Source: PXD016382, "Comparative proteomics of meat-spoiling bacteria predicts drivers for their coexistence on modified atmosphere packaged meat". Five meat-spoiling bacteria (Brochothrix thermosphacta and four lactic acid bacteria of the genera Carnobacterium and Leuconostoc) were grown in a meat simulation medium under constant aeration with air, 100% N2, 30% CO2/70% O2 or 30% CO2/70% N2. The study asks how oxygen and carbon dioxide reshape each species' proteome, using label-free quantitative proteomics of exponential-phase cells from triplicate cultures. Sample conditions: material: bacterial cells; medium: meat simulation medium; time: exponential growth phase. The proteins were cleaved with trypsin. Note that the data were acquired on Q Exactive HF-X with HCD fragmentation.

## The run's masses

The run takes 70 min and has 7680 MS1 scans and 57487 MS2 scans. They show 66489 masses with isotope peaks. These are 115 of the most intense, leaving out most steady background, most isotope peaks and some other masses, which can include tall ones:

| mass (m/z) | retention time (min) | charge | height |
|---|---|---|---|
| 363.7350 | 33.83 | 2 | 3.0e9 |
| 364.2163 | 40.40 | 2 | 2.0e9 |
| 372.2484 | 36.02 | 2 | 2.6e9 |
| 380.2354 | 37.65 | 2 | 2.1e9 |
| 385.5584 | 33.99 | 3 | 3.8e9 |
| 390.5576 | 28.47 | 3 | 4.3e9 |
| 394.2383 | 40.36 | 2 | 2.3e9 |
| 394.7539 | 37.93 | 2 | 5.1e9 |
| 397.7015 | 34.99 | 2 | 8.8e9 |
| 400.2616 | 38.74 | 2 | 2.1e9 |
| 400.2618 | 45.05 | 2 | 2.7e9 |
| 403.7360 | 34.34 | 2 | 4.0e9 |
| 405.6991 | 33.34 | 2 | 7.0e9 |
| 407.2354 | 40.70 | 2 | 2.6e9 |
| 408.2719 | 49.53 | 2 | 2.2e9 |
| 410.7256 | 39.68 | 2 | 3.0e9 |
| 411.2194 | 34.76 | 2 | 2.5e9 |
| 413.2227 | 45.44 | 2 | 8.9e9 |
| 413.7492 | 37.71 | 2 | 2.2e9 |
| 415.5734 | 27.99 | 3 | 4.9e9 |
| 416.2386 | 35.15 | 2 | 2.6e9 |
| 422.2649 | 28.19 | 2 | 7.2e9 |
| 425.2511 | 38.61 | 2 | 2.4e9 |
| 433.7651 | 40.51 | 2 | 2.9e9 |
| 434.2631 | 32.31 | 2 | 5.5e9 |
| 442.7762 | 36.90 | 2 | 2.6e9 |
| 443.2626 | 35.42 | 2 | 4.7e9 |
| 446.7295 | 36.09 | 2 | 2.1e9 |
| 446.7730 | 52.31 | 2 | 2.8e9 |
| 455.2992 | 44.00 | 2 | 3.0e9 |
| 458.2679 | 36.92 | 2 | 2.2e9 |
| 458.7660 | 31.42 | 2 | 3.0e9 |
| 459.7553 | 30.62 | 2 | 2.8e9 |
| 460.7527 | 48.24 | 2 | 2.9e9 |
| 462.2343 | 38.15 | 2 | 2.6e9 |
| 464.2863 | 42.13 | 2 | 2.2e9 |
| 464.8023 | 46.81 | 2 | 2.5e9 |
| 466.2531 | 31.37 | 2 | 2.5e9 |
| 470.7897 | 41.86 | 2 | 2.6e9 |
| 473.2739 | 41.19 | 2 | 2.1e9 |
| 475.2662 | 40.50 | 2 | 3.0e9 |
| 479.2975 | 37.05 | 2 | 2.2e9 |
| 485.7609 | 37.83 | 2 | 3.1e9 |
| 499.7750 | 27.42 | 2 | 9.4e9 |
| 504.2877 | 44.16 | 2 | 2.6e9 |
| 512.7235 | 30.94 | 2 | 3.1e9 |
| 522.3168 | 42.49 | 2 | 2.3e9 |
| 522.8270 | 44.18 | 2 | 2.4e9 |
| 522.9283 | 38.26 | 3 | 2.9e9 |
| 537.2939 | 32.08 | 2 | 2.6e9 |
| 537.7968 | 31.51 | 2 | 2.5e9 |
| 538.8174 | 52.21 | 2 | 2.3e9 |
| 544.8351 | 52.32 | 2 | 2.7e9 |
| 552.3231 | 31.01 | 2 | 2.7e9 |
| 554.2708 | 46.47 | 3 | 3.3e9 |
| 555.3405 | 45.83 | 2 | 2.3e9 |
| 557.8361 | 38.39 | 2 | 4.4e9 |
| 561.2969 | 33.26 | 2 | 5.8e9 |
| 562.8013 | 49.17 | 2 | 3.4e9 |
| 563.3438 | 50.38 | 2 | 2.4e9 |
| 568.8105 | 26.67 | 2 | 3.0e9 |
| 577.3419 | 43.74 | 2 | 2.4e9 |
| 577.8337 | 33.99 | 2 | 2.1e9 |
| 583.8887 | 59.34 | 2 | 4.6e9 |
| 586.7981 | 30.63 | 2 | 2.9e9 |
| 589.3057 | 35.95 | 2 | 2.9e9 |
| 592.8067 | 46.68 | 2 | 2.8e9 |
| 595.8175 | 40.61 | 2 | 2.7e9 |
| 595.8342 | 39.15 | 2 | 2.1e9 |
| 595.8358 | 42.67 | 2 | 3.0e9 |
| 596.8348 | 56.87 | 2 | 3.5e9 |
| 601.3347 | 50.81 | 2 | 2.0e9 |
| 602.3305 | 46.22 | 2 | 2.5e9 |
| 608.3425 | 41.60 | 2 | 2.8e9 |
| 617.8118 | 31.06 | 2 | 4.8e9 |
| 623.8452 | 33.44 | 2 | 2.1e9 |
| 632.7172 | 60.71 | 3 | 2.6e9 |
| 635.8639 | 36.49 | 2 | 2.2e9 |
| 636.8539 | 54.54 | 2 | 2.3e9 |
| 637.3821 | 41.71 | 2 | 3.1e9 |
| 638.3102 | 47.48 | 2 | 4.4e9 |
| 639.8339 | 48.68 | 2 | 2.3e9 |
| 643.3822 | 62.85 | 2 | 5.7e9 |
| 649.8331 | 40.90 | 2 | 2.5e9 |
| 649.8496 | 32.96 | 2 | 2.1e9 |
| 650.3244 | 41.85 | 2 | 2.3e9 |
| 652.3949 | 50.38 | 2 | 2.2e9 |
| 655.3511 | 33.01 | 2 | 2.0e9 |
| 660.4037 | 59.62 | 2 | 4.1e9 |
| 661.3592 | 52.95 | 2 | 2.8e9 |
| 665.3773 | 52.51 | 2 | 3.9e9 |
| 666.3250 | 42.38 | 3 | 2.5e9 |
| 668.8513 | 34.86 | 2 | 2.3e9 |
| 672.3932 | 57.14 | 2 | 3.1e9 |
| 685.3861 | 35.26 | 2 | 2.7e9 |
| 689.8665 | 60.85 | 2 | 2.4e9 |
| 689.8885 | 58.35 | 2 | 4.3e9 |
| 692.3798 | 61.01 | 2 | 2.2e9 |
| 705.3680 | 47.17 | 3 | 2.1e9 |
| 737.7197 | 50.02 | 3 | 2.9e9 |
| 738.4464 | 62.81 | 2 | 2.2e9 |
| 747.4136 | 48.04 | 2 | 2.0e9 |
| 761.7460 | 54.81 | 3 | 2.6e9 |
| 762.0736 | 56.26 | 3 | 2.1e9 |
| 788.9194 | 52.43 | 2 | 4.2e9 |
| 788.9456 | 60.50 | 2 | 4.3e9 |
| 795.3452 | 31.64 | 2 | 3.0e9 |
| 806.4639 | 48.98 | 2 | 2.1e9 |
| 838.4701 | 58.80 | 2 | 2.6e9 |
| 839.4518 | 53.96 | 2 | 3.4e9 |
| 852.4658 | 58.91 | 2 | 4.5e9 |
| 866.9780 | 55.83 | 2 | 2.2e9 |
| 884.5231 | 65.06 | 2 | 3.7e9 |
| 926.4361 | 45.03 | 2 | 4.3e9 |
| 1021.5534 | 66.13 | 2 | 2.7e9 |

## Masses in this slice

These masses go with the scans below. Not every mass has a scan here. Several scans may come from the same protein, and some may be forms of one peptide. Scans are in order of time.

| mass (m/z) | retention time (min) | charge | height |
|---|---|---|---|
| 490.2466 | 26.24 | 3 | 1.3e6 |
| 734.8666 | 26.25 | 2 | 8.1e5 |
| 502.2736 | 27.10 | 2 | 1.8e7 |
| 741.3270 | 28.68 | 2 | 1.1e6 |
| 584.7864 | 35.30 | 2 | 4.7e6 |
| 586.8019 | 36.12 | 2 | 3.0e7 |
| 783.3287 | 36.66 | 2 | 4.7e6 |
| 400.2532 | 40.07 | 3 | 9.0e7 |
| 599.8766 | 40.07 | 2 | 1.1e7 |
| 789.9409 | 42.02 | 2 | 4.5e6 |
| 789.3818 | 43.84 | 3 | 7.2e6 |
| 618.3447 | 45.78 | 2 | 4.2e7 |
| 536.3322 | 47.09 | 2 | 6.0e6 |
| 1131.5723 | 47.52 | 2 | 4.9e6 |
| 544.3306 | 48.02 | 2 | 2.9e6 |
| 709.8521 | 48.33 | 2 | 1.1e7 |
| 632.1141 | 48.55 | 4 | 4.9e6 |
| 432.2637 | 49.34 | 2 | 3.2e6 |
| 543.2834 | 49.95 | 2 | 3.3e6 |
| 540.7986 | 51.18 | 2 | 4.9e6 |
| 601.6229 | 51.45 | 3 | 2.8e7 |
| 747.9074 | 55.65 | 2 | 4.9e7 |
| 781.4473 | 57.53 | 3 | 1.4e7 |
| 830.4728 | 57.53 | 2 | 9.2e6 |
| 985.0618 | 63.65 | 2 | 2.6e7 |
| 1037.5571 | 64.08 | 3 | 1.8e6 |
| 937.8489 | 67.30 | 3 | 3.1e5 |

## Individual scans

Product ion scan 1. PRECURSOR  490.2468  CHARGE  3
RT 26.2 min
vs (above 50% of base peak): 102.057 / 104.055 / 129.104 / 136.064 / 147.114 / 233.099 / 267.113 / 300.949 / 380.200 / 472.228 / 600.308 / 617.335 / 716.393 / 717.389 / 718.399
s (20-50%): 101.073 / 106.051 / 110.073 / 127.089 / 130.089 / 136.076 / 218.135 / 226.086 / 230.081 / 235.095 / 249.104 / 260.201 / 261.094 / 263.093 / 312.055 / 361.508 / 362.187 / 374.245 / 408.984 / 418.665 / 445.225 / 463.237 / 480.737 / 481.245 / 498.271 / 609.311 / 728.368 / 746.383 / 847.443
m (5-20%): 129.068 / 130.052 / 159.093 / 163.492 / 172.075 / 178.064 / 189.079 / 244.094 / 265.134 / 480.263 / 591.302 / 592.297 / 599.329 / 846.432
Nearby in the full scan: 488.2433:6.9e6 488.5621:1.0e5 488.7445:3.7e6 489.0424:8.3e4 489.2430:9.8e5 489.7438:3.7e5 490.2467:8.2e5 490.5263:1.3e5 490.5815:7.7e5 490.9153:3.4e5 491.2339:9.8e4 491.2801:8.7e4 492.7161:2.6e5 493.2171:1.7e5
Proposed peptide: EHLTQNEQDNIK (confidence 99%)
Protein: Serine protease (CNY62_05420, A0A1D2LMJ5)
Assigned peaks:
ion	m/z
imm Q	101.073
a1	102.057
imm H	110.073
y1-H2O	129.104
y1-NH3	130.089
y1	147.114
b2-H2O	249.104
y2	260.201
b2	267.113
b3-H2O	362.187
y3	374.245
b3	380.200
b4-H2O	463.237
HLTQ internal	480.263
b4	481.245
b5-H2O	591.302
y5-H2O	599.329
y5-NH3	600.308
b5	609.311
y5	617.335
y6-H2O	728.368
y6	746.383

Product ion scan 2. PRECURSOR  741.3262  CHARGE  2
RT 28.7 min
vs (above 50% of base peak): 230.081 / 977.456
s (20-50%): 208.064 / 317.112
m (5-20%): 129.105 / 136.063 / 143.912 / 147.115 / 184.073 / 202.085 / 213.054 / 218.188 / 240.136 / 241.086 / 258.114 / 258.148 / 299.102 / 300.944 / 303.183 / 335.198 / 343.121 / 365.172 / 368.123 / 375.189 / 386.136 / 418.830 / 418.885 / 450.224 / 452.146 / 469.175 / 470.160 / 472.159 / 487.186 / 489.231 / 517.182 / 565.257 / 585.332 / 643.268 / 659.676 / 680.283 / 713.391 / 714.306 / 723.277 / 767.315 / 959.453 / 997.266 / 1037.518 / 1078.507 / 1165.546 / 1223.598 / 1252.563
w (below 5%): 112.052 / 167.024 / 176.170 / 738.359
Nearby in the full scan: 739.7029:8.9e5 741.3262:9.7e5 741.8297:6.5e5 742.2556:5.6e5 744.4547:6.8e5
Proposed peptide: NDSSTPLSDDN(+0.98)STK (confidence 99%)
Protein: Serine protease (CNY62_05420, A0A1D2LMJ5)
Assigned peaks:
ion	m/z
y1-H2O	129.105
y1	147.115
a2	202.085
b2-NH3	213.054
b2	230.081
b3-H2O	299.102
b3	317.112
y3	335.198
b4-H2O	386.136
y4	450.224
b5-H2O	487.186
y9^2	489.231
y5	565.257
PLSDDN(+0.98) internal	643.268
y6	680.283
y7	767.315
y9-H2O	959.453
y9	977.456
y10	1078.507
y11	1165.546
y12	1252.563

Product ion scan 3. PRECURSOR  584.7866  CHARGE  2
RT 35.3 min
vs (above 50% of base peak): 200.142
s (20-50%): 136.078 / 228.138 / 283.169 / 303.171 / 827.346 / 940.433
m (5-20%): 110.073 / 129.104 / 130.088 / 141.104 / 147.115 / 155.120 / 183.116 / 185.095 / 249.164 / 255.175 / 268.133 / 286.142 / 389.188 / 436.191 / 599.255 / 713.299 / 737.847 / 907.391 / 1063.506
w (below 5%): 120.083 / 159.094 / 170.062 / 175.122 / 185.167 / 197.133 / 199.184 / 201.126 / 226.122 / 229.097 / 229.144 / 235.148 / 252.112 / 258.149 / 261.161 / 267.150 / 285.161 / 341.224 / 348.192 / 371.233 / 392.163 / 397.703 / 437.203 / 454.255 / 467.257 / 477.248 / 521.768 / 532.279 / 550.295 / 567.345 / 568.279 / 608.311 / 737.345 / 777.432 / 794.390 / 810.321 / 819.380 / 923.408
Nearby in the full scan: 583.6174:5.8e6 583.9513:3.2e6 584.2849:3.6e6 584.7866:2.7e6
Proposed peptide: NIINNYC(+57.02)EK via the M+1 peak (confidence 99%)
Protein: Phospholipid kinase (CNY62_08105, A0A1D2LW55)
Assigned peaks:
ion	m/z
y1-H2O	129.104
y1-NH3	130.088
imm Y	136.078
y1	147.115
a2	200.142
b2	228.138
NN internal	229.097
b2 iso1	229.144
y2-H2O	258.149
b3	341.224
NNY internal	392.163
y3	436.191
y4	599.255
y5	713.299
y6-NH3	810.321
y6	827.346
y7-NH3	923.408
y7	940.433

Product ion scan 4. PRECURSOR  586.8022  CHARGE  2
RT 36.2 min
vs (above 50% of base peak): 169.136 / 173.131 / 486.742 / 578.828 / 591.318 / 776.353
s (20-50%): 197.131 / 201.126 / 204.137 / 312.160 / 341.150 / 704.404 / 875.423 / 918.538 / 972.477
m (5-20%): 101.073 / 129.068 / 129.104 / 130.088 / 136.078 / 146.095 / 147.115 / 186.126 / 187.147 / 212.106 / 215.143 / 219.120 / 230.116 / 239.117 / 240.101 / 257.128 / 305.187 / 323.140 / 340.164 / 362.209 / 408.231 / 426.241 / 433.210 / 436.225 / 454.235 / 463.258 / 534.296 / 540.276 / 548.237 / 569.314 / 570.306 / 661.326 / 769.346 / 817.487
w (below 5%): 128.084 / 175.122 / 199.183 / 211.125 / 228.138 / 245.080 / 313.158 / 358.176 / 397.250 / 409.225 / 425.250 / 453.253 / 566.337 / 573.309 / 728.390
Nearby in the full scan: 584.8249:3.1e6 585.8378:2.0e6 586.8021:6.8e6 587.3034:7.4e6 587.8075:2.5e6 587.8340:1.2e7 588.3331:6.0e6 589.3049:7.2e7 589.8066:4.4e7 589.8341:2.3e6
Proposed peptide: TVPVDIDNDGK (confidence 99%)
Protein: Serine protease (CNY62_05420, A0A1D2LMJ5)
Assigned peaks:
ion	m/z
y1-H2O	129.104
y1-NH3	130.088
y1	147.115
a2	173.131
y2-H2O	186.126
b2	201.126
y2	204.137
PVD internal	312.160
b4	397.250
y4	433.210
y9^2	486.742
PVDID internal	540.276
y5	548.237
y6	661.326
y7	776.353
y8	875.423
y9	972.477

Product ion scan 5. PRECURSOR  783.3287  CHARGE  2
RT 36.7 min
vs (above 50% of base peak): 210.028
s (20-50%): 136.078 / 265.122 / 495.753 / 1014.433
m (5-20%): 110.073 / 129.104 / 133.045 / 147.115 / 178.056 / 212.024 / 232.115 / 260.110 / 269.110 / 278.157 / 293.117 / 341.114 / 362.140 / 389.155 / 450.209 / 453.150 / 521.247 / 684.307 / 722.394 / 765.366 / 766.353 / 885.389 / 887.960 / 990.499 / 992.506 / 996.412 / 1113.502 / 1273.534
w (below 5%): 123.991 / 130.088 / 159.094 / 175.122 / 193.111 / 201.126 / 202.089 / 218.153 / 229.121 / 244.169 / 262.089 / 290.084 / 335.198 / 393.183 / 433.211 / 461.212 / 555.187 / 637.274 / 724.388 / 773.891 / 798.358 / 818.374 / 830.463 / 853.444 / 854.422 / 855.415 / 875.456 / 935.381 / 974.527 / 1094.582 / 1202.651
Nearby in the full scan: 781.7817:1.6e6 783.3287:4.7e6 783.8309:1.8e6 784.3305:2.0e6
Proposed peptide: YEC(+57.02)VESNYAGDMK (confidence 99%)
Protein: Phospholipid kinase (CNY62_08105, A0A1D2LW55)
Assigned peaks:
ion	m/z
y1-H2O	129.104
y1-NH3	130.088
imm C(cam)	133.045
imm Y	136.078
y1	147.115
a2	265.122
y2	278.157
b2	293.117
EC(+57.02)V internal	389.155
y3	393.183
y4	450.209
b3	453.150
y5	521.247
y11^2	637.274
y6	684.307
y7	798.358
y8	885.389
y9-H2O	996.412
y9	1014.433
y10	1113.502
y11	1273.534

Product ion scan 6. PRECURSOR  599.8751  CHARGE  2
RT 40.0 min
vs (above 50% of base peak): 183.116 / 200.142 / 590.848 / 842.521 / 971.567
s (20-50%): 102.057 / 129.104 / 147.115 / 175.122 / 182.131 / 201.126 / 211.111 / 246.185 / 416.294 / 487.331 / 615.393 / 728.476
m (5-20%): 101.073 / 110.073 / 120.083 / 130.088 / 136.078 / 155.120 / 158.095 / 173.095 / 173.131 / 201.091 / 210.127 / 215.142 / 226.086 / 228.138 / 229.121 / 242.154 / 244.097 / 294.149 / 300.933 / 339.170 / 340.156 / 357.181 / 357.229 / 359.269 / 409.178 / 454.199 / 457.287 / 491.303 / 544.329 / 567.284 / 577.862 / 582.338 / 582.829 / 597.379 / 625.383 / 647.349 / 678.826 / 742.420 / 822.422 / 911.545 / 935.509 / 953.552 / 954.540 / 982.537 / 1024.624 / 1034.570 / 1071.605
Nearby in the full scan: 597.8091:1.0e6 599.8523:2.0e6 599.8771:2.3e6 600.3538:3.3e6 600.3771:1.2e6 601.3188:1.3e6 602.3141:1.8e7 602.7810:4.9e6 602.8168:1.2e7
Proposed peptide: VTRPSLGVTLR (confidence 90%)
Protein: Serine protease (CNY62_05420, A0A1D2LMJ5)
Assigned peaks:
ion	m/z
y1-NH3	158.095
a2	173.131
y1	175.122
b2-H2O	183.116
b2	201.126
b3	357.229
y9-NH3^2	491.303
y8	842.521
b9	911.545
b10	1024.624

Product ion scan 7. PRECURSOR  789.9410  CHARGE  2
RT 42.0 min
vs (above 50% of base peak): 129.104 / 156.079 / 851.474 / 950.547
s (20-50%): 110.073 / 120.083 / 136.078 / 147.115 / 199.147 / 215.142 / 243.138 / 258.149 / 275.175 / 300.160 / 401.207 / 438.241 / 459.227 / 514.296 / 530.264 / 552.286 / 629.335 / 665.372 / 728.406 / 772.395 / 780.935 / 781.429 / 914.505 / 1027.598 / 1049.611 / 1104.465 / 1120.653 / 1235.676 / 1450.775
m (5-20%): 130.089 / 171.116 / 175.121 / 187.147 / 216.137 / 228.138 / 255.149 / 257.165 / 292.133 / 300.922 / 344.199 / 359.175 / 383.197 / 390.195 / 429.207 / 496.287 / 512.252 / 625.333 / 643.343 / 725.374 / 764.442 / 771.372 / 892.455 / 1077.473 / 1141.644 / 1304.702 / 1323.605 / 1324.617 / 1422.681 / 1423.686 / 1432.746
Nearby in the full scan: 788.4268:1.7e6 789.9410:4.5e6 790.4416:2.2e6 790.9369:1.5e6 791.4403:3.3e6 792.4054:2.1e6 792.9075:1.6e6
Proposed peptide: KSQDAVVSVLNYQK (confidence 99%)
Protein: Serine protease (CNY62_05420, A0A1D2LMJ5)
Assigned peaks:
ion	m/z
y1-H2O	129.104
y1-NH3	130.089
imm Y	136.078
y1	147.115
AV internal	171.116
VV internal	199.147
b2	216.137
LN internal	228.138
y2-H2O	257.165
y2-NH3	258.149
y2	275.175
YQ internal	292.133
b3	344.199
y3	438.241
b4	459.227
b5-H2O	512.252
b10^2	514.296
b5	530.264
y4	552.286
b6	629.335
y5	665.372
b7	728.406
y6	764.442
precursor-H2O^2	780.935
precursor-NH3^2	781.429
y7	851.474
b9	914.505
y8	950.547
b10	1027.598
y9	1049.611
y10	1120.653
b11	1141.644
y11	1235.676
b12	1304.702
y13	1450.775

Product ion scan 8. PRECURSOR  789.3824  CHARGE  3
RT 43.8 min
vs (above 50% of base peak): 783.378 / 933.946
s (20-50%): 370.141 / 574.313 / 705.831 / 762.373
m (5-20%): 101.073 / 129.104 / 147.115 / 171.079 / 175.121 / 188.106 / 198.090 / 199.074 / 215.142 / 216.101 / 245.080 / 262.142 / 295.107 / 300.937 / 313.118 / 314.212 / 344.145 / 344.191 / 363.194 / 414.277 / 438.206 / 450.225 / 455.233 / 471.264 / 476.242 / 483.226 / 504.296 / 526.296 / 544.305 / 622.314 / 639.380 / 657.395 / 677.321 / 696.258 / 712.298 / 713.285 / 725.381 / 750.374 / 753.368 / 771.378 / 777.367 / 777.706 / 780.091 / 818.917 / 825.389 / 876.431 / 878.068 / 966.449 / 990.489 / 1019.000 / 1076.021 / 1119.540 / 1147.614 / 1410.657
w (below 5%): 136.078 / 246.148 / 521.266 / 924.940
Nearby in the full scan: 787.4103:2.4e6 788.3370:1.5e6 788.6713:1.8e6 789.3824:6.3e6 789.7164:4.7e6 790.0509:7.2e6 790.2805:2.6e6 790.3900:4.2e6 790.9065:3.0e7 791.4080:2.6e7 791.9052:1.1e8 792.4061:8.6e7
Proposed peptide: QSNGLDDILGGSDKSEQTASTDK (confidence 99%)
Protein: Serine protease (CNY62_05420, A0A1D2LMJ5)
Assigned peaks:
ion	m/z
a1	101.073
y1-H2O	129.104
y1	147.115
a2	188.106
b2-H2O	198.090
b2-NH3	199.074
b2	216.101
y2	262.142
b3-NH3	313.118
y3	363.194
b4-NH3	370.141
y4	450.225
b5-NH3	483.226
y5	521.266
y6	622.314
y13^2	677.321
y14^2	705.831
b7-H2O	712.298
b7-NH3	713.285
y7	750.374
y15-H2O^2	753.368
y15^2	762.373
precursor-H2O^3	783.378
y16^2	818.917
b8-H2O	825.389
y17^2	876.431
y18-H2O^2	924.940
y18^2	933.946
y9	966.449
y19^2	990.489
y20^2	1019.000
y21^2	1076.021
y22^2	1119.540
y14	1410.657

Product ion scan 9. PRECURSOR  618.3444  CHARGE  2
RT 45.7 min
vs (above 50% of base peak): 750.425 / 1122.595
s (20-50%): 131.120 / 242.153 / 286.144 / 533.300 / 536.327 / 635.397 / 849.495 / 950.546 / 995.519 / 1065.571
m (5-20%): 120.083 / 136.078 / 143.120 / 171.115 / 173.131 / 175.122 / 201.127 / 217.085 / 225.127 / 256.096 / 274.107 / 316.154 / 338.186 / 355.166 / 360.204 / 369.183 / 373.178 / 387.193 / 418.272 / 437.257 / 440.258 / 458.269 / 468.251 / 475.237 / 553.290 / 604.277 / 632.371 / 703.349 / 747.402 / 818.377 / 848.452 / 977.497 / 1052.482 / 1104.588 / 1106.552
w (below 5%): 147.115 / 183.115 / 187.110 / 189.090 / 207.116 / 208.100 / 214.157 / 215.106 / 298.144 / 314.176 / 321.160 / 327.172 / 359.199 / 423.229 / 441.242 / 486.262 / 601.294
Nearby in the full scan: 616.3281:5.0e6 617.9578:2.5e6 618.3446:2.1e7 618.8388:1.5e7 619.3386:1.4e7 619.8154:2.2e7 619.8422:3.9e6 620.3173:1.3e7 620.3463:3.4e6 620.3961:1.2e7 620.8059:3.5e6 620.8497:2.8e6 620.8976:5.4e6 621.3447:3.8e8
Proposed peptide: IGDTVDVVVYR (confidence 99%)
Protein: Serine protease (CNY62_05420, A0A1D2LMJ5)
Assigned peaks:
ion	m/z
imm Y	136.078
a2	143.120
b2	171.115
y1	175.122
VD-CO internal	187.110
DT-CO internal	189.090
VD internal	215.106
DT internal	217.085
GDT-H2O internal	256.096
GDT internal	274.107
b3	286.144
VDV internal	314.176
y2-NH3	321.160
y2	338.186
a4	359.199
b4-H2O	369.183
GDTV internal	373.178
b4	387.193
y3	437.257
a5	458.269
b5-H2O	468.251
b5	486.262
y4	536.327
y10-NH3^2	553.290
b6	601.294
y5	635.397
y6	750.425
y7	849.495
y8	950.546
y9	1065.571
y10-H2O	1104.588
y10	1122.595
Probably mixed in: SLDEGQAVSFDVEDGQR (3+), giving b2 201.127, b3 316.154, y3 360.204, y4 475.237, y5 604.277, y6 703.349, y7 818.377, y9 1052.482

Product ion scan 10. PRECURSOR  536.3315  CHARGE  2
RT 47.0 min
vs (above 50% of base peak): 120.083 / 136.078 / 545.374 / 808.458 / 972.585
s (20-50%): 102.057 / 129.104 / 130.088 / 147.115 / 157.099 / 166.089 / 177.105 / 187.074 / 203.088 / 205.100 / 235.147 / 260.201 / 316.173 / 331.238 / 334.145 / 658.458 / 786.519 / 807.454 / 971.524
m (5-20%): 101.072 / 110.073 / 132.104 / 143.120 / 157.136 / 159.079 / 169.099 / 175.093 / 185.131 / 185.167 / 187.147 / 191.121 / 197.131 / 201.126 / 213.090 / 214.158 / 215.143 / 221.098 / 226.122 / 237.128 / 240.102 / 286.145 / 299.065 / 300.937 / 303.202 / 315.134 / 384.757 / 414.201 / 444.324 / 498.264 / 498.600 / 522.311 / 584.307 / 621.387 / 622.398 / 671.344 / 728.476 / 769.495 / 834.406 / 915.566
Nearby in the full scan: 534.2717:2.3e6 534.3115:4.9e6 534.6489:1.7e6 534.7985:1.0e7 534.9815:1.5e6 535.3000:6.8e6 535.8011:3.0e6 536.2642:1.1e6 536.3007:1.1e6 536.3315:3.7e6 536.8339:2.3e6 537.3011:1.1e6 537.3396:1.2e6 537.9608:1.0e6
Proposed peptide: VGEQITIALK (confidence 99%)
Protein: Phospholipid kinase (CNY62_08105, A0A1D2LW55)
Assigned peaks:
ion	m/z
imm Q	101.072
imm E	102.057
a2	129.104
y1-NH3	130.088
y1	147.115
b2	157.099
y2	260.201
b3	286.145
GEQ internal	315.134
y3	331.238
y7-H2O^2	384.757
b4	414.201
y4	444.324
y5	545.374
y6	658.458
y7-NH3	769.495
y7	786.519
y8	915.566
y9	972.585

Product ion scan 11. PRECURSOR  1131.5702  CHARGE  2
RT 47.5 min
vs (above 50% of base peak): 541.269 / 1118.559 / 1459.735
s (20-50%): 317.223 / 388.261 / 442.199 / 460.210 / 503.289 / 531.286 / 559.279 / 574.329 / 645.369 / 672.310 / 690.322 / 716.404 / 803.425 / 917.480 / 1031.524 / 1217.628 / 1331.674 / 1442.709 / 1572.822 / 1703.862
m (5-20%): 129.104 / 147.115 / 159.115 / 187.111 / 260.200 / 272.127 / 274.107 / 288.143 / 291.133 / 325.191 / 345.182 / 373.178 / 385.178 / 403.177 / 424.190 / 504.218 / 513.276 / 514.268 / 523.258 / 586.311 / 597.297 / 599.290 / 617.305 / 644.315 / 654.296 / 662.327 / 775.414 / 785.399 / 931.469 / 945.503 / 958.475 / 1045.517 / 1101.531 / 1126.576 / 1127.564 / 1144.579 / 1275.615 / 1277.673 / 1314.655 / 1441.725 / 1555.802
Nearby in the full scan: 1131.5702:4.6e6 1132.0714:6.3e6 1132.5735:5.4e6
Proposed peptide: SVTDGVMIQNVSNNSAAADAGLK (confidence 99%)
Protein: Serine protease (CNY62_05420, A0A1D2LMJ5)
Assigned peaks:
ion	m/z
y1-H2O	129.104
y1	147.115
a2	159.115
b2	187.111
y2	260.200
DGV internal	272.127
TDG internal	274.107
GVM internal	288.143
y3	317.223
VTDG internal	373.178
b4-H2O	385.178
y4	388.261
b5-H2O	442.199
b5	460.210
y5	503.289
a6	531.286
b6-H2O	541.269
b6	559.279
y6	574.329
y7	645.369
a7	662.327
b7-H2O	672.310
b7	690.322
y8	716.404
b8-H2O	785.399
y10	917.480
b9	931.469
y11	1031.524
b10	1045.517
y12-NH3	1101.531
y12	1118.559
b11-H2O	1126.576
b11-NH3	1127.564
b11	1144.579
y13	1217.628
y14-NH3	1314.655
y14	1331.674
y15-H2O	1441.725
y15-NH3	1442.709
y15	1459.735
y16-NH3	1555.802
y16	1572.822
y17	1703.862

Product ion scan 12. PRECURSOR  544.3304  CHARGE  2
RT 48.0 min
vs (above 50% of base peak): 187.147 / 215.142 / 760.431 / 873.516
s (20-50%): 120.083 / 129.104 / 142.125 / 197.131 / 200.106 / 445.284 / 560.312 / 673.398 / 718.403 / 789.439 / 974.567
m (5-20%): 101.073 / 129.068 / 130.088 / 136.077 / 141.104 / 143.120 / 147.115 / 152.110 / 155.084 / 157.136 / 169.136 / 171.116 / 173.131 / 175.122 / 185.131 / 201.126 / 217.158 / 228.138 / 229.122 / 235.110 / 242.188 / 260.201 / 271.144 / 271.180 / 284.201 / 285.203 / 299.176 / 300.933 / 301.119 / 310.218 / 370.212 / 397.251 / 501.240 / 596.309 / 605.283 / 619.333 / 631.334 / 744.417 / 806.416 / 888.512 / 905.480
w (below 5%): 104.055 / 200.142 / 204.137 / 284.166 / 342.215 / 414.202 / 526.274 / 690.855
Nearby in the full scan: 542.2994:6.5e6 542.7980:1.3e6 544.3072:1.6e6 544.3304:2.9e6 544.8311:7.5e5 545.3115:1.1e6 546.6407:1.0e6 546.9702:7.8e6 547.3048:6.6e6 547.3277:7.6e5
Proposed peptide: ITLSIDGQIK (confidence 99%)
Protein: Phospholipid kinase (CNY62_08105, A0A1D2LW55)
Assigned peaks:
ion	m/z
imm Q	101.073
y1-H2O	129.104
y1-NH3	130.088
y1	147.115
LS-CO internal	173.131
a2	187.147
b2-H2O	197.131
LS internal	201.126
b2	215.142
ID internal	229.122
y2-H2O	242.188
y2	260.201
GQI internal	299.176
DGQ internal	301.119
b3-H2O	310.218
b4-H2O	397.251
IDGQ internal	414.202
y4	445.284
y5	560.312
y6	673.398
y7	760.431
y8	873.516
y9	974.567

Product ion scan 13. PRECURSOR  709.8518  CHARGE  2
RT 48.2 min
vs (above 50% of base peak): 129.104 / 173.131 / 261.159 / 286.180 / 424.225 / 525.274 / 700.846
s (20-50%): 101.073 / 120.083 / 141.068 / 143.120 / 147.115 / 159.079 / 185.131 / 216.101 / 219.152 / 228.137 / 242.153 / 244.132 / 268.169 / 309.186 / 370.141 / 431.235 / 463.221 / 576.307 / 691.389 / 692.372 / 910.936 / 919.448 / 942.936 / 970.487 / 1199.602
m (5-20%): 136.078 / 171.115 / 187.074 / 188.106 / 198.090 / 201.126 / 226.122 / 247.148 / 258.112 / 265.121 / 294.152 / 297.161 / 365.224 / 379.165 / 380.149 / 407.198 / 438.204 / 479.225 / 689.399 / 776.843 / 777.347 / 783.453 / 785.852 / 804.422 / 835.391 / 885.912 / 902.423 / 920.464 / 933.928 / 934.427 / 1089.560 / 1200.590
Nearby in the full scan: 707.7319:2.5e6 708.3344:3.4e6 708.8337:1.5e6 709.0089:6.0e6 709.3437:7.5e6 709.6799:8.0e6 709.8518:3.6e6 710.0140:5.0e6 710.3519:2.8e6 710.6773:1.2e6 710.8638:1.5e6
Against scan 8, this peptide measures about 947.44 Da lighter. Recurring here: scan 8's b2 and y1. Moved by the same mass: scan 8's y14 to 463.221 (y5 here).
Proposed peptide: QSNGLDDILGGSDK (confidence 99%)
Protein: Serine protease (CNY62_05420, A0A1D2LMJ5)
Assigned peaks:
ion	m/z
a1	101.073
y1-H2O	129.104
y1	147.115
a2	188.106
b2-H2O	198.090
b2	216.101
LGG internal	228.137
y2-H2O	244.132
b4-NH3	370.141
y5	463.221
y6	576.307
y7	689.399
precursor-H2O^2	700.846
y8	804.422
y9-NH3	902.423
y9	919.448
y11	1089.560

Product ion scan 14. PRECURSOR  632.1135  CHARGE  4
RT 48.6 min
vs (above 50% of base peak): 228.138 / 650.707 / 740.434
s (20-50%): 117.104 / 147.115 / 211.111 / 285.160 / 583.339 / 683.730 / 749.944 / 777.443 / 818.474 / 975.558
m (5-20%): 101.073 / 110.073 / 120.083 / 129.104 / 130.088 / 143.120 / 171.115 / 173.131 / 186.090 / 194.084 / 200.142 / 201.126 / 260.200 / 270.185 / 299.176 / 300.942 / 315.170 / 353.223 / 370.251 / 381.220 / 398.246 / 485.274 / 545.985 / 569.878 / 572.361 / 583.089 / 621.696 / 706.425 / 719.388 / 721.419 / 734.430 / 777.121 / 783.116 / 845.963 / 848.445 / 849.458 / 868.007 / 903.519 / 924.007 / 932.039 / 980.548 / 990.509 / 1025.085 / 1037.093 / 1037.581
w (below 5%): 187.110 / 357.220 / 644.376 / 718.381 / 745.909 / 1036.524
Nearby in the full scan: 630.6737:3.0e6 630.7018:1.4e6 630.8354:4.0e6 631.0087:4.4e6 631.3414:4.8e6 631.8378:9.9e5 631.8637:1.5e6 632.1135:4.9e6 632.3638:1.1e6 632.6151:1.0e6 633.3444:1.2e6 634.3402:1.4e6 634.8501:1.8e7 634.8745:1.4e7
Proposed peptide: none found

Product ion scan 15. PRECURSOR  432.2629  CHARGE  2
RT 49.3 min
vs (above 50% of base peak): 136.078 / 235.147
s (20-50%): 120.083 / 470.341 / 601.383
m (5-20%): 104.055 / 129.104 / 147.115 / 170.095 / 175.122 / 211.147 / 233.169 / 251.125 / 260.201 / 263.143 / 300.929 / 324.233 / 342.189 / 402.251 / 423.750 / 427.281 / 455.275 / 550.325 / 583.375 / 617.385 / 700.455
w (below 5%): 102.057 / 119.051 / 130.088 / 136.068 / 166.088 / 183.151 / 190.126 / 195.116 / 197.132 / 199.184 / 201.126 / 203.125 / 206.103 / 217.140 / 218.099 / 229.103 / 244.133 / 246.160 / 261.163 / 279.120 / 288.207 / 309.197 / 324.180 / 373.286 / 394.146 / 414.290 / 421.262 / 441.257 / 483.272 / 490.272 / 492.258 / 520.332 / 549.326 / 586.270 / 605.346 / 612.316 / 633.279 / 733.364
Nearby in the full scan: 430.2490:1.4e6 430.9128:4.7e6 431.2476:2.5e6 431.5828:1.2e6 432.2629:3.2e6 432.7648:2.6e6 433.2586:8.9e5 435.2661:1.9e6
Proposed peptide: YVMPLIK (confidence 99%)
Protein: YdbS-like PH domain-containing protein (CNY62_09350, A0A1D2KYB3)
Assigned peaks:
ion	m/z
imm M	104.055
y1-H2O	129.104
y1-NH3	130.088
imm Y	136.078
y1	147.115
PL-CO internal	183.151
PL internal	211.147
MP internal	229.103
a2	235.147
y2	260.201
b2	263.143
PLI internal	324.233
MPL internal	342.189
y3	373.286
precursor-NH3^2	423.750
VMPL internal	441.257
MPLI internal	455.275
y4	470.341
y5	601.383
y6	700.455

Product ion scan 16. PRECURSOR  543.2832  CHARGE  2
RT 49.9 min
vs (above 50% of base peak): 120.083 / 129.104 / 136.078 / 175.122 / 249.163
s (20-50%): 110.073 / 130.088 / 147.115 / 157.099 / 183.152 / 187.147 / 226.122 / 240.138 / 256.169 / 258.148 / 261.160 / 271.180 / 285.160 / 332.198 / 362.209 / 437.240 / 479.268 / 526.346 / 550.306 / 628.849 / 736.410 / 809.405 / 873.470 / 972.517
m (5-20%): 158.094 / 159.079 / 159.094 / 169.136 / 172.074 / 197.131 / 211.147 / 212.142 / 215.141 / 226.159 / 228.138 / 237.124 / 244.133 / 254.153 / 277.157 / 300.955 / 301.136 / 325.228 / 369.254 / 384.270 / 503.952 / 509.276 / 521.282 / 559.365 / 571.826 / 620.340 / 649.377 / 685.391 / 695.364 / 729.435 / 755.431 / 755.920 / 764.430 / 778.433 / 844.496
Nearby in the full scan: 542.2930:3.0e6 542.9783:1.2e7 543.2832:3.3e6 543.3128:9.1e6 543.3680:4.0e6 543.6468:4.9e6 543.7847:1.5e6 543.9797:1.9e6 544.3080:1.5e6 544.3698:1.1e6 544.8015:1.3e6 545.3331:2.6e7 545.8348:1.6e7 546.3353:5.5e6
Proposed peptide: IYNWFSQK (confidence 99%)
Protein: YdbS-like PH domain-containing protein (CNY62_09350, A0A1D2KYB3)
Assigned peaks:
ion	m/z
imm F	120.083
y1-H2O	129.104
y1-NH3	130.088
imm Y	136.078
y1	147.115
imm W	159.094
a2	249.163
y2-NH3	258.148
b2	277.157
y3	362.209
y4	509.276
y5	695.364
y6	809.405
Probably mixed in: VGTLNGIVHSVAFANK (3+), giving b2 157.099, y2 261.160, y3 332.198, y4 479.268, y5 550.306, y6 649.377, y7 736.410, y8 873.470

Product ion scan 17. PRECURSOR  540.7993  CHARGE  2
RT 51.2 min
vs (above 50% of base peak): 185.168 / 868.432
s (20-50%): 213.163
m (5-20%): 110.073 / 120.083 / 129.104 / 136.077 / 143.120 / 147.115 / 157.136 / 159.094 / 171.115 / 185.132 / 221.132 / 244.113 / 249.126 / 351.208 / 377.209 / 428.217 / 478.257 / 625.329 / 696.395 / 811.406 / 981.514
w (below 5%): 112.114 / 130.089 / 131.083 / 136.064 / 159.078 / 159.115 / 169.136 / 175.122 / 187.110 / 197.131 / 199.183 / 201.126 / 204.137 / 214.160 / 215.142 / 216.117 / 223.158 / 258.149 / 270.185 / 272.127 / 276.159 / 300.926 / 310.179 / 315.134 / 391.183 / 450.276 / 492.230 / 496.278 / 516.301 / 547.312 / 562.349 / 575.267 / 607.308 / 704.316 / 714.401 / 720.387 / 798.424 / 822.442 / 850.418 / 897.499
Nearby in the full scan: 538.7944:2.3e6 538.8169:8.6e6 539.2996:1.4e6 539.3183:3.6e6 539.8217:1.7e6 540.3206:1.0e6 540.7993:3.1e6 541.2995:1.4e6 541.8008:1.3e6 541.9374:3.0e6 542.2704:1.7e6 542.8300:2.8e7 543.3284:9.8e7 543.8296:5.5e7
Proposed peptide: VIGWFTTEK (confidence 99%)
Protein: YdbS-like PH domain-containing protein (CNY62_09350, A0A1D2KYB3)
Assigned peaks:
ion	m/z
imm F	120.083
y1-H2O	129.104
y1-NH3	130.089
IG-CO internal	143.120
y1	147.115
imm W	159.094
IG internal	171.115
a2	185.168
b2	213.163
GW-CO internal	216.117
FT-CO internal	221.132
GW internal	244.113
FT internal	249.126
y2-H2O	258.149
b3	270.185
y2	276.159
y3	377.209
GWF internal	391.183
y4	478.257
GWFT internal	492.230
y5	625.329
y6	811.406
y7-H2O	850.418
y7	868.432
y8	981.514

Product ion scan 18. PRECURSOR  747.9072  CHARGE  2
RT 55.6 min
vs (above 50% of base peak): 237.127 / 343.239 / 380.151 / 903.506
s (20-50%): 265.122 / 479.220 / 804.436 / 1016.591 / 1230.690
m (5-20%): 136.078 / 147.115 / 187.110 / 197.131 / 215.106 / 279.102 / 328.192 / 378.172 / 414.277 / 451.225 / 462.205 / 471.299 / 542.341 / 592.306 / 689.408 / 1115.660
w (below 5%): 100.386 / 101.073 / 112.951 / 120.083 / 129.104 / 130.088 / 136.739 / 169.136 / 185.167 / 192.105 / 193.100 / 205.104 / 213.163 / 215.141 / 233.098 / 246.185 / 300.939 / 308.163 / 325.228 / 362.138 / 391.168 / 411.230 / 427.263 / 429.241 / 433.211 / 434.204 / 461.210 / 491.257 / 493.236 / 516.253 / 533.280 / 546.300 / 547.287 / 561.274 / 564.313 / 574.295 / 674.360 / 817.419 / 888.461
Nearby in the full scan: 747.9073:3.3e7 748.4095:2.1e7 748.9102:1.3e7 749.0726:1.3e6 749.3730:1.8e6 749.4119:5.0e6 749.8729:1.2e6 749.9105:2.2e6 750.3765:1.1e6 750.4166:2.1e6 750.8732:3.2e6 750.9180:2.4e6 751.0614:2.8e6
Proposed peptide: TYDVIVDFAGAPVK (confidence 99%)
Protein: Serine protease (CNY62_05420, A0A1D2LMJ5)
Assigned peaks:
ion	m/z
imm F	120.083
y1-H2O	129.104
y1-NH3	130.088
imm Y	136.078
y1	147.115
PV-CO internal	169.136
VI-CO internal	185.167
DV-CO internal	187.110
PV internal	197.131
VI internal	213.163
DV internal	215.106
a2	237.127
y2	246.185
b2	265.122
YD internal	279.102
y3-H2O	325.228
DVI internal	328.192
y3	343.239
b3-H2O	362.138
YDV internal	378.172
b3	380.151
DFAG internal	391.168
y4	414.277
DVIV internal	427.263
VDFA internal	433.211
a4	451.225
b4-H2O	461.210
y5	471.299
b4	479.220
YDVI internal	491.257
y6	542.341
a5	564.313
b5-H2O	574.295
b5	592.306
y7	689.408
y8	804.436
y9	903.506
y10	1016.591
y11	1115.660
y12	1230.690

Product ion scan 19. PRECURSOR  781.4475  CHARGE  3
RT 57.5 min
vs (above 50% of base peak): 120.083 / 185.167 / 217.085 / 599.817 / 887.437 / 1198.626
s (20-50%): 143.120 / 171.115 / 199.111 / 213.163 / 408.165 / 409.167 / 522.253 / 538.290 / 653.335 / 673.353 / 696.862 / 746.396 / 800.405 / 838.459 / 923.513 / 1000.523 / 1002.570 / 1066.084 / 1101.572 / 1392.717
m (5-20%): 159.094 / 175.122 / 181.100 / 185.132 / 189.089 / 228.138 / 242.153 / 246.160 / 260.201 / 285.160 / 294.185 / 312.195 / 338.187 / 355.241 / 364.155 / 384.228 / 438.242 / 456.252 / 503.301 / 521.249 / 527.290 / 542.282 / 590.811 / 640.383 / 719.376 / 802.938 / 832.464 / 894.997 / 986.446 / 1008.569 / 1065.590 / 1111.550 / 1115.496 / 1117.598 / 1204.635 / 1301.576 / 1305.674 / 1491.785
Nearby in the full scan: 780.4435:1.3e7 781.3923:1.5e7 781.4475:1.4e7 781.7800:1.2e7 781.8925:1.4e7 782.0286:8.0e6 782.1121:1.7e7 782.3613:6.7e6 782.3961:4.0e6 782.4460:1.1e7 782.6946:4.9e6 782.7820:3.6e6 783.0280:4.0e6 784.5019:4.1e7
Proposed peptide: VLNGLGIAIVSTSEGVITDKEAR (confidence 99%)
Protein: Small ribosomal subunit protein uS8 (rpsH, A0AAW9K143, Carnobacterium maltaromaticum)
Assigned peaks:
ion	m/z
y1	175.122
a2	185.167
b2	213.163
GLG internal	228.138
GIA internal	242.153
y2	246.160
LNG internal	285.160
LGIA internal	355.241
b4	384.228
y4	503.301
y13^2	696.862
y6	719.376
y14^2	746.396
y15^2	802.938
y7	832.464
y16^2	838.459
y17^2	894.997
y18^2	923.513
y20^2	1008.569
y21^2	1065.590
y10	1117.598
y11	1204.635
y12	1305.674
y13	1392.717
y14	1491.785
Probably mixed in: TDFPTLSFDTVYR (2+), giving b2 217.085, y2 338.187, b3 364.155, y5 653.335, y6 800.405, y7 887.437, y8 1000.523, y9 1101.572, y10 1198.626

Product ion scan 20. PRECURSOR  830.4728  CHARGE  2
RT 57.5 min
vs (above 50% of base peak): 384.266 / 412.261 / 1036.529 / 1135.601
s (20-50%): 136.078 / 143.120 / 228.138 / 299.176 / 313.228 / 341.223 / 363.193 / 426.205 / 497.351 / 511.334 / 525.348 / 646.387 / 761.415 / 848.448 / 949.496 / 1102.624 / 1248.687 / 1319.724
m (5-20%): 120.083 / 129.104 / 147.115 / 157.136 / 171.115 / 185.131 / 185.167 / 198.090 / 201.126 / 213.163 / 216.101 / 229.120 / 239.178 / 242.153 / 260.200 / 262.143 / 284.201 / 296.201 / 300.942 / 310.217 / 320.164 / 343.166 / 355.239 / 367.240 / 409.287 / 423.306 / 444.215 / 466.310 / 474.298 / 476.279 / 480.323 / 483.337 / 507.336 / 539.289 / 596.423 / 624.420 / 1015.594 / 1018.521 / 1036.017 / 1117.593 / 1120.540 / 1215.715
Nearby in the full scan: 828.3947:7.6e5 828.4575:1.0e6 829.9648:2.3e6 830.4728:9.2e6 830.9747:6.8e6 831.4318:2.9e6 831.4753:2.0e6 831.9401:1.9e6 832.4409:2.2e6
Proposed peptide: GLGIAIVSTSEGVITDK (confidence 99%)
Protein: Small ribosomal subunit protein uS8 (rpsH, A0AAW9K143, Carnobacterium maltaromaticum)
Assigned peaks:
ion	m/z
y1-H2O	129.104
a2	143.120
y1	147.115
IA-CO internal	157.136
b2	171.115
IA internal	185.131
IV-CO internal	185.167
IV internal	213.163
b3	228.138
GIA internal	242.153
y2	262.143
LGI internal	284.201
a4	313.228
b4	341.223
LGIA internal	355.239
y3	363.193
a5	384.266
b5	412.261
y4	476.279
a6	497.351
b6-H2O	507.336
b6	525.348
a7	596.423
b7	624.420
y7	761.415
y8	848.448
y9	949.496
y10-H2O	1018.521
y10	1036.529
y11-H2O	1117.593
y11	1135.601
y12	1248.687
y13	1319.724

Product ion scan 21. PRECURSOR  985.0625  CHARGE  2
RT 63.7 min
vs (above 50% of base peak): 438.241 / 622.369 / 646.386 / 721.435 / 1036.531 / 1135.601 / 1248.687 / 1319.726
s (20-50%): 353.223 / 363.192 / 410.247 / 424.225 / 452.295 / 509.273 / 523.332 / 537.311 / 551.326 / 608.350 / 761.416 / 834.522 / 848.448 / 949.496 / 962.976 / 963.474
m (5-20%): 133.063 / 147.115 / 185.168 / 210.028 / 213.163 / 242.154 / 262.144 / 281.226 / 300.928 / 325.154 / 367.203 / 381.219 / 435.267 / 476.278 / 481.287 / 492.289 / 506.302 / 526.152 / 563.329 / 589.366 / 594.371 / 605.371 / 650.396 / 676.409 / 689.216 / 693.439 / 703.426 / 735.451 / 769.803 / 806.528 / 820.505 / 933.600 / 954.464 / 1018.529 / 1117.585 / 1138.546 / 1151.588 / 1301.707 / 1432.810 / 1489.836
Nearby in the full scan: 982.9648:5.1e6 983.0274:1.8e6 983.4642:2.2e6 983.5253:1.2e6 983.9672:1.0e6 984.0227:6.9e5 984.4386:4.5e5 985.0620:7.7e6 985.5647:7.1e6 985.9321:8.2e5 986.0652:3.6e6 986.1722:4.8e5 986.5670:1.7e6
Against scan 20, the neutral mass is about 309.18 Da heavier. Shared peaks include scan 20's y4, y7, y8, y9, y10, y11, y12 and y13. Moved by the same mass: that scan's b3 to 537.311 (b6 here), b4 to 650.396 (b7 here), b5 to 721.435 (b8 here), b6 to 834.522 (b9 here).
Proposed peptide: VLN(-17.03)GLGIAIVSTSEGVITDK (confidence 70%); else none of these (confidence 30%)
Protein: Small ribosomal subunit protein uS8 (rpsH, A0AAW9K143, Carnobacterium maltaromaticum), if the peptide is right
Assigned peaks:
ion	m/z
y1	147.115
a2	185.168
b2	213.163
GIA internal	242.154
y2	262.144
N(-17.03)GLG internal	325.154
y3	363.192
b4	367.203
LN(-17.03)GL internal	381.219
y4	476.278
b6	537.311
b7	650.396
a8	693.439
b8-H2O	703.426
b8	721.435
y7	761.416
a9	806.528
b9	834.522
y8	848.448
y9	949.496
y10-H2O	1018.529
y10	1036.531
y11-H2O	1117.585
y11	1135.601
y12	1248.687
y13-H2O	1301.707
y13	1319.726
y14	1432.810
y15	1489.836

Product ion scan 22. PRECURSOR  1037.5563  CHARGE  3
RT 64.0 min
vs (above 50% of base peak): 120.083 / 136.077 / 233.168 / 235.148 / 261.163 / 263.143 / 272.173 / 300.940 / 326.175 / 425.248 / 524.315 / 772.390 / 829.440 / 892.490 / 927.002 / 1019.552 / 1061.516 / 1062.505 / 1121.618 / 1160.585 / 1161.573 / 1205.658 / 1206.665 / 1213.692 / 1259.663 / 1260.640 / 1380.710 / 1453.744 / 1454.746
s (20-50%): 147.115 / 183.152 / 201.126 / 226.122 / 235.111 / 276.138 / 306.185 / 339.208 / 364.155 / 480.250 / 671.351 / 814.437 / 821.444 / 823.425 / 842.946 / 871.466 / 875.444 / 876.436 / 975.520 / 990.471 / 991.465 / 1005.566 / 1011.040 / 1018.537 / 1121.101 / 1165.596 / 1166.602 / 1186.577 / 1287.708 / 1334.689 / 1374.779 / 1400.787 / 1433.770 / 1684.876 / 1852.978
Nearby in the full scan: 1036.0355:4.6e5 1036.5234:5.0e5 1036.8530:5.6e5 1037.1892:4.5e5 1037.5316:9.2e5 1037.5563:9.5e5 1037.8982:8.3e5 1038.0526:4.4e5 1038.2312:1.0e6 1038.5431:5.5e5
Proposed peptide: LASAEVEGIGFAIPINDAEPIINSLEKN(+0.98)GK (confidence 40%); else LASAEVEGIGFAIPINDAEPIIN(+0.98)SLEKNGK (confidence 5%); else none of these (confidence 55%)
Too few site-determining ions to place the modification firmly.
Protein: Serine protease (CNY62_05420, A0A1D2LMJ5), if the peptide is right
Assigned peaks under the best match:
ion	m/z
imm F	120.083
y1	147.115
y17^2	927.002
y21^2	1121.101
y11	1213.692
y28-H2O^2	1454.746
y17	1852.978

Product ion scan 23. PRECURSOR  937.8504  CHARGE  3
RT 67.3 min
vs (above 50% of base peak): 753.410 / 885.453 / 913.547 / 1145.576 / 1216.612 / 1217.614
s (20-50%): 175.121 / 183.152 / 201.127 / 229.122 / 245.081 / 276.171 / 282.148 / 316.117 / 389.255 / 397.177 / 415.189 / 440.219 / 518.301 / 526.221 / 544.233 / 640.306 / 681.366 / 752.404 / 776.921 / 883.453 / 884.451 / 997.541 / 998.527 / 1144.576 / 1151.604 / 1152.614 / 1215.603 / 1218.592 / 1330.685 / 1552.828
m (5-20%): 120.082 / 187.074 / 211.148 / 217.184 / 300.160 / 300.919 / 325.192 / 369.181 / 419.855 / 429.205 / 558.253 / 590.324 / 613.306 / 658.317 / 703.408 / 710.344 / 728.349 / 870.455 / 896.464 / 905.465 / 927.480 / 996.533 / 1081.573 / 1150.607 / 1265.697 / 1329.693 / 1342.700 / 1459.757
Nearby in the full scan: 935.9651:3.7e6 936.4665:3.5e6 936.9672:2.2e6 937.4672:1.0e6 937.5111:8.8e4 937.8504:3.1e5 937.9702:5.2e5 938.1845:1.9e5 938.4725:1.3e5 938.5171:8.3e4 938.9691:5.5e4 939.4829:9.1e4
Proposed peptide: LASAEVEGIGFAIPINDAEPIINSLEK via the M+1 peak (confidence 90%)
Protein: Serine protease (CNY62_05420, A0A1D2LMJ5)
Assigned peaks:
ion	m/z
imm F	120.082
b4-H2O	325.192
y5	590.324
y6	703.408
y14^2	776.921
b9	870.455
y8	913.547
b10	927.480
b12	1145.576
y12	1342.700
y14	1552.828

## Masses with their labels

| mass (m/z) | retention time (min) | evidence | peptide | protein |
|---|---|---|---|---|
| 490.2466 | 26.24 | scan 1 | EHLTQNEQDNIK | Serine protease (A0A1D2LMJ5) |
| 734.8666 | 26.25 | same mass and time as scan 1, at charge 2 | EHLTQNEQDNIK | Serine protease (A0A1D2LMJ5) |
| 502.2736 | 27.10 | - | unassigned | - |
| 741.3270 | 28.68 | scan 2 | NDSSTPLSDDN(+0.98)STK | Serine protease (A0A1D2LMJ5) |
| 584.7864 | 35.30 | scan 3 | NIINNYC(+57.02)EK via the M+1 peak | Phospholipid kinase (A0A1D2LW55) |
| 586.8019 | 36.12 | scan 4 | TVPVDIDNDGK | Serine protease (A0A1D2LMJ5) |
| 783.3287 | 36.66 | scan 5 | YEC(+57.02)VESNYAGDMK | Phospholipid kinase (A0A1D2LW55) |
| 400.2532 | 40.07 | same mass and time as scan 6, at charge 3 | VTRPSLGVTLR | Serine protease (A0A1D2LMJ5) |
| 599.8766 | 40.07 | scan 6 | VTRPSLGVTLR | Serine protease (A0A1D2LMJ5) |
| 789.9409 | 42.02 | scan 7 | KSQDAVVSVLNYQK | Serine protease (A0A1D2LMJ5) |
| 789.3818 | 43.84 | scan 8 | QSNGLDDILGGSDKSEQTASTDK | Serine protease (A0A1D2LMJ5) |
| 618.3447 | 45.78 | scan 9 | IGDTVDVVVYR | Serine protease (A0A1D2LMJ5) |
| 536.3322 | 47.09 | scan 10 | VGEQITIALK | Phospholipid kinase (A0A1D2LW55) |
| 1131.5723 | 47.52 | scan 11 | SVTDGVMIQNVSNNSAAADAGLK | Serine protease (A0A1D2LMJ5) |
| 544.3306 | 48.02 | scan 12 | ITLSIDGQIK | Phospholipid kinase (A0A1D2LW55) |
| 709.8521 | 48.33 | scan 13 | QSNGLDDILGGSDK | Serine protease (A0A1D2LMJ5) |
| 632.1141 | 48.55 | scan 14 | unassigned | - |
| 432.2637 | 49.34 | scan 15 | YVMPLIK | YdbS-like PH domain-containing protein (A0A1D2KYB3) |
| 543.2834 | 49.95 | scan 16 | IYNWFSQK | YdbS-like PH domain-containing protein (A0A1D2KYB3) |
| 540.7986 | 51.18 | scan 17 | VIGWFTTEK | YdbS-like PH domain-containing protein (A0A1D2KYB3) |
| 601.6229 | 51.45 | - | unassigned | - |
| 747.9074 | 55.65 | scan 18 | TYDVIVDFAGAPVK | Serine protease (A0A1D2LMJ5) |
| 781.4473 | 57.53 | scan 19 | VLNGLGIAIVSTSEGVITDKEAR | rpsH |
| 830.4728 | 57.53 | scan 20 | GLGIAIVSTSEGVITDK | rpsH |
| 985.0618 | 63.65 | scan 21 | VLN(-17.03)GLGIAIVSTSEGVITDK (uncertain) | rpsH, if the peptide is right |
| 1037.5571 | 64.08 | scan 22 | LASAEVEGIGFAIPINDAEPIINSLEKN(+0.98)GK (only a guess) | Serine protease (A0A1D2LMJ5), if the peptide is right |
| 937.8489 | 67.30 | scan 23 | LASAEVEGIGFAIPINDAEPIINSLEK via the M+1 peak | Serine protease (A0A1D2LMJ5) |

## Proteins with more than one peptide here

- Scans 1, 2, 4, 6, 7, 8, 9, 11, 13, 18 and 23: 11 peptides of Serine protease (CNY62_05420, A0A1D2LMJ5). These scans cover residues 9-20, 70-83, 107-143, 254-264, 302-328, 332-342, 361-397 and 413-423 of its 442 residues. Scan 22 may belong here too.
- Scans 3, 5, 10 and 12: 4 peptides of Phospholipid kinase (CNY62_08105, A0A1D2LW55). These scans cover residues 28-37, 43-64 and 203-212 of its 320 residues.
- Scans 15, 16 and 17: 3 peptides of YdbS-like PH domain-containing protein (CNY62_09350, A0A1D2KYB3). These scans cover residues 322-328, 418-426 and 478-485 of its 485 residues.
- Scans 19 and 20: 2 peptides of Small ribosomal subunit protein uS8 (rpsH, A0AAW9K143, Carnobacterium maltaromaticum). These scans cover residues 97-119 of its 132 residues. Scan 21 may belong here too.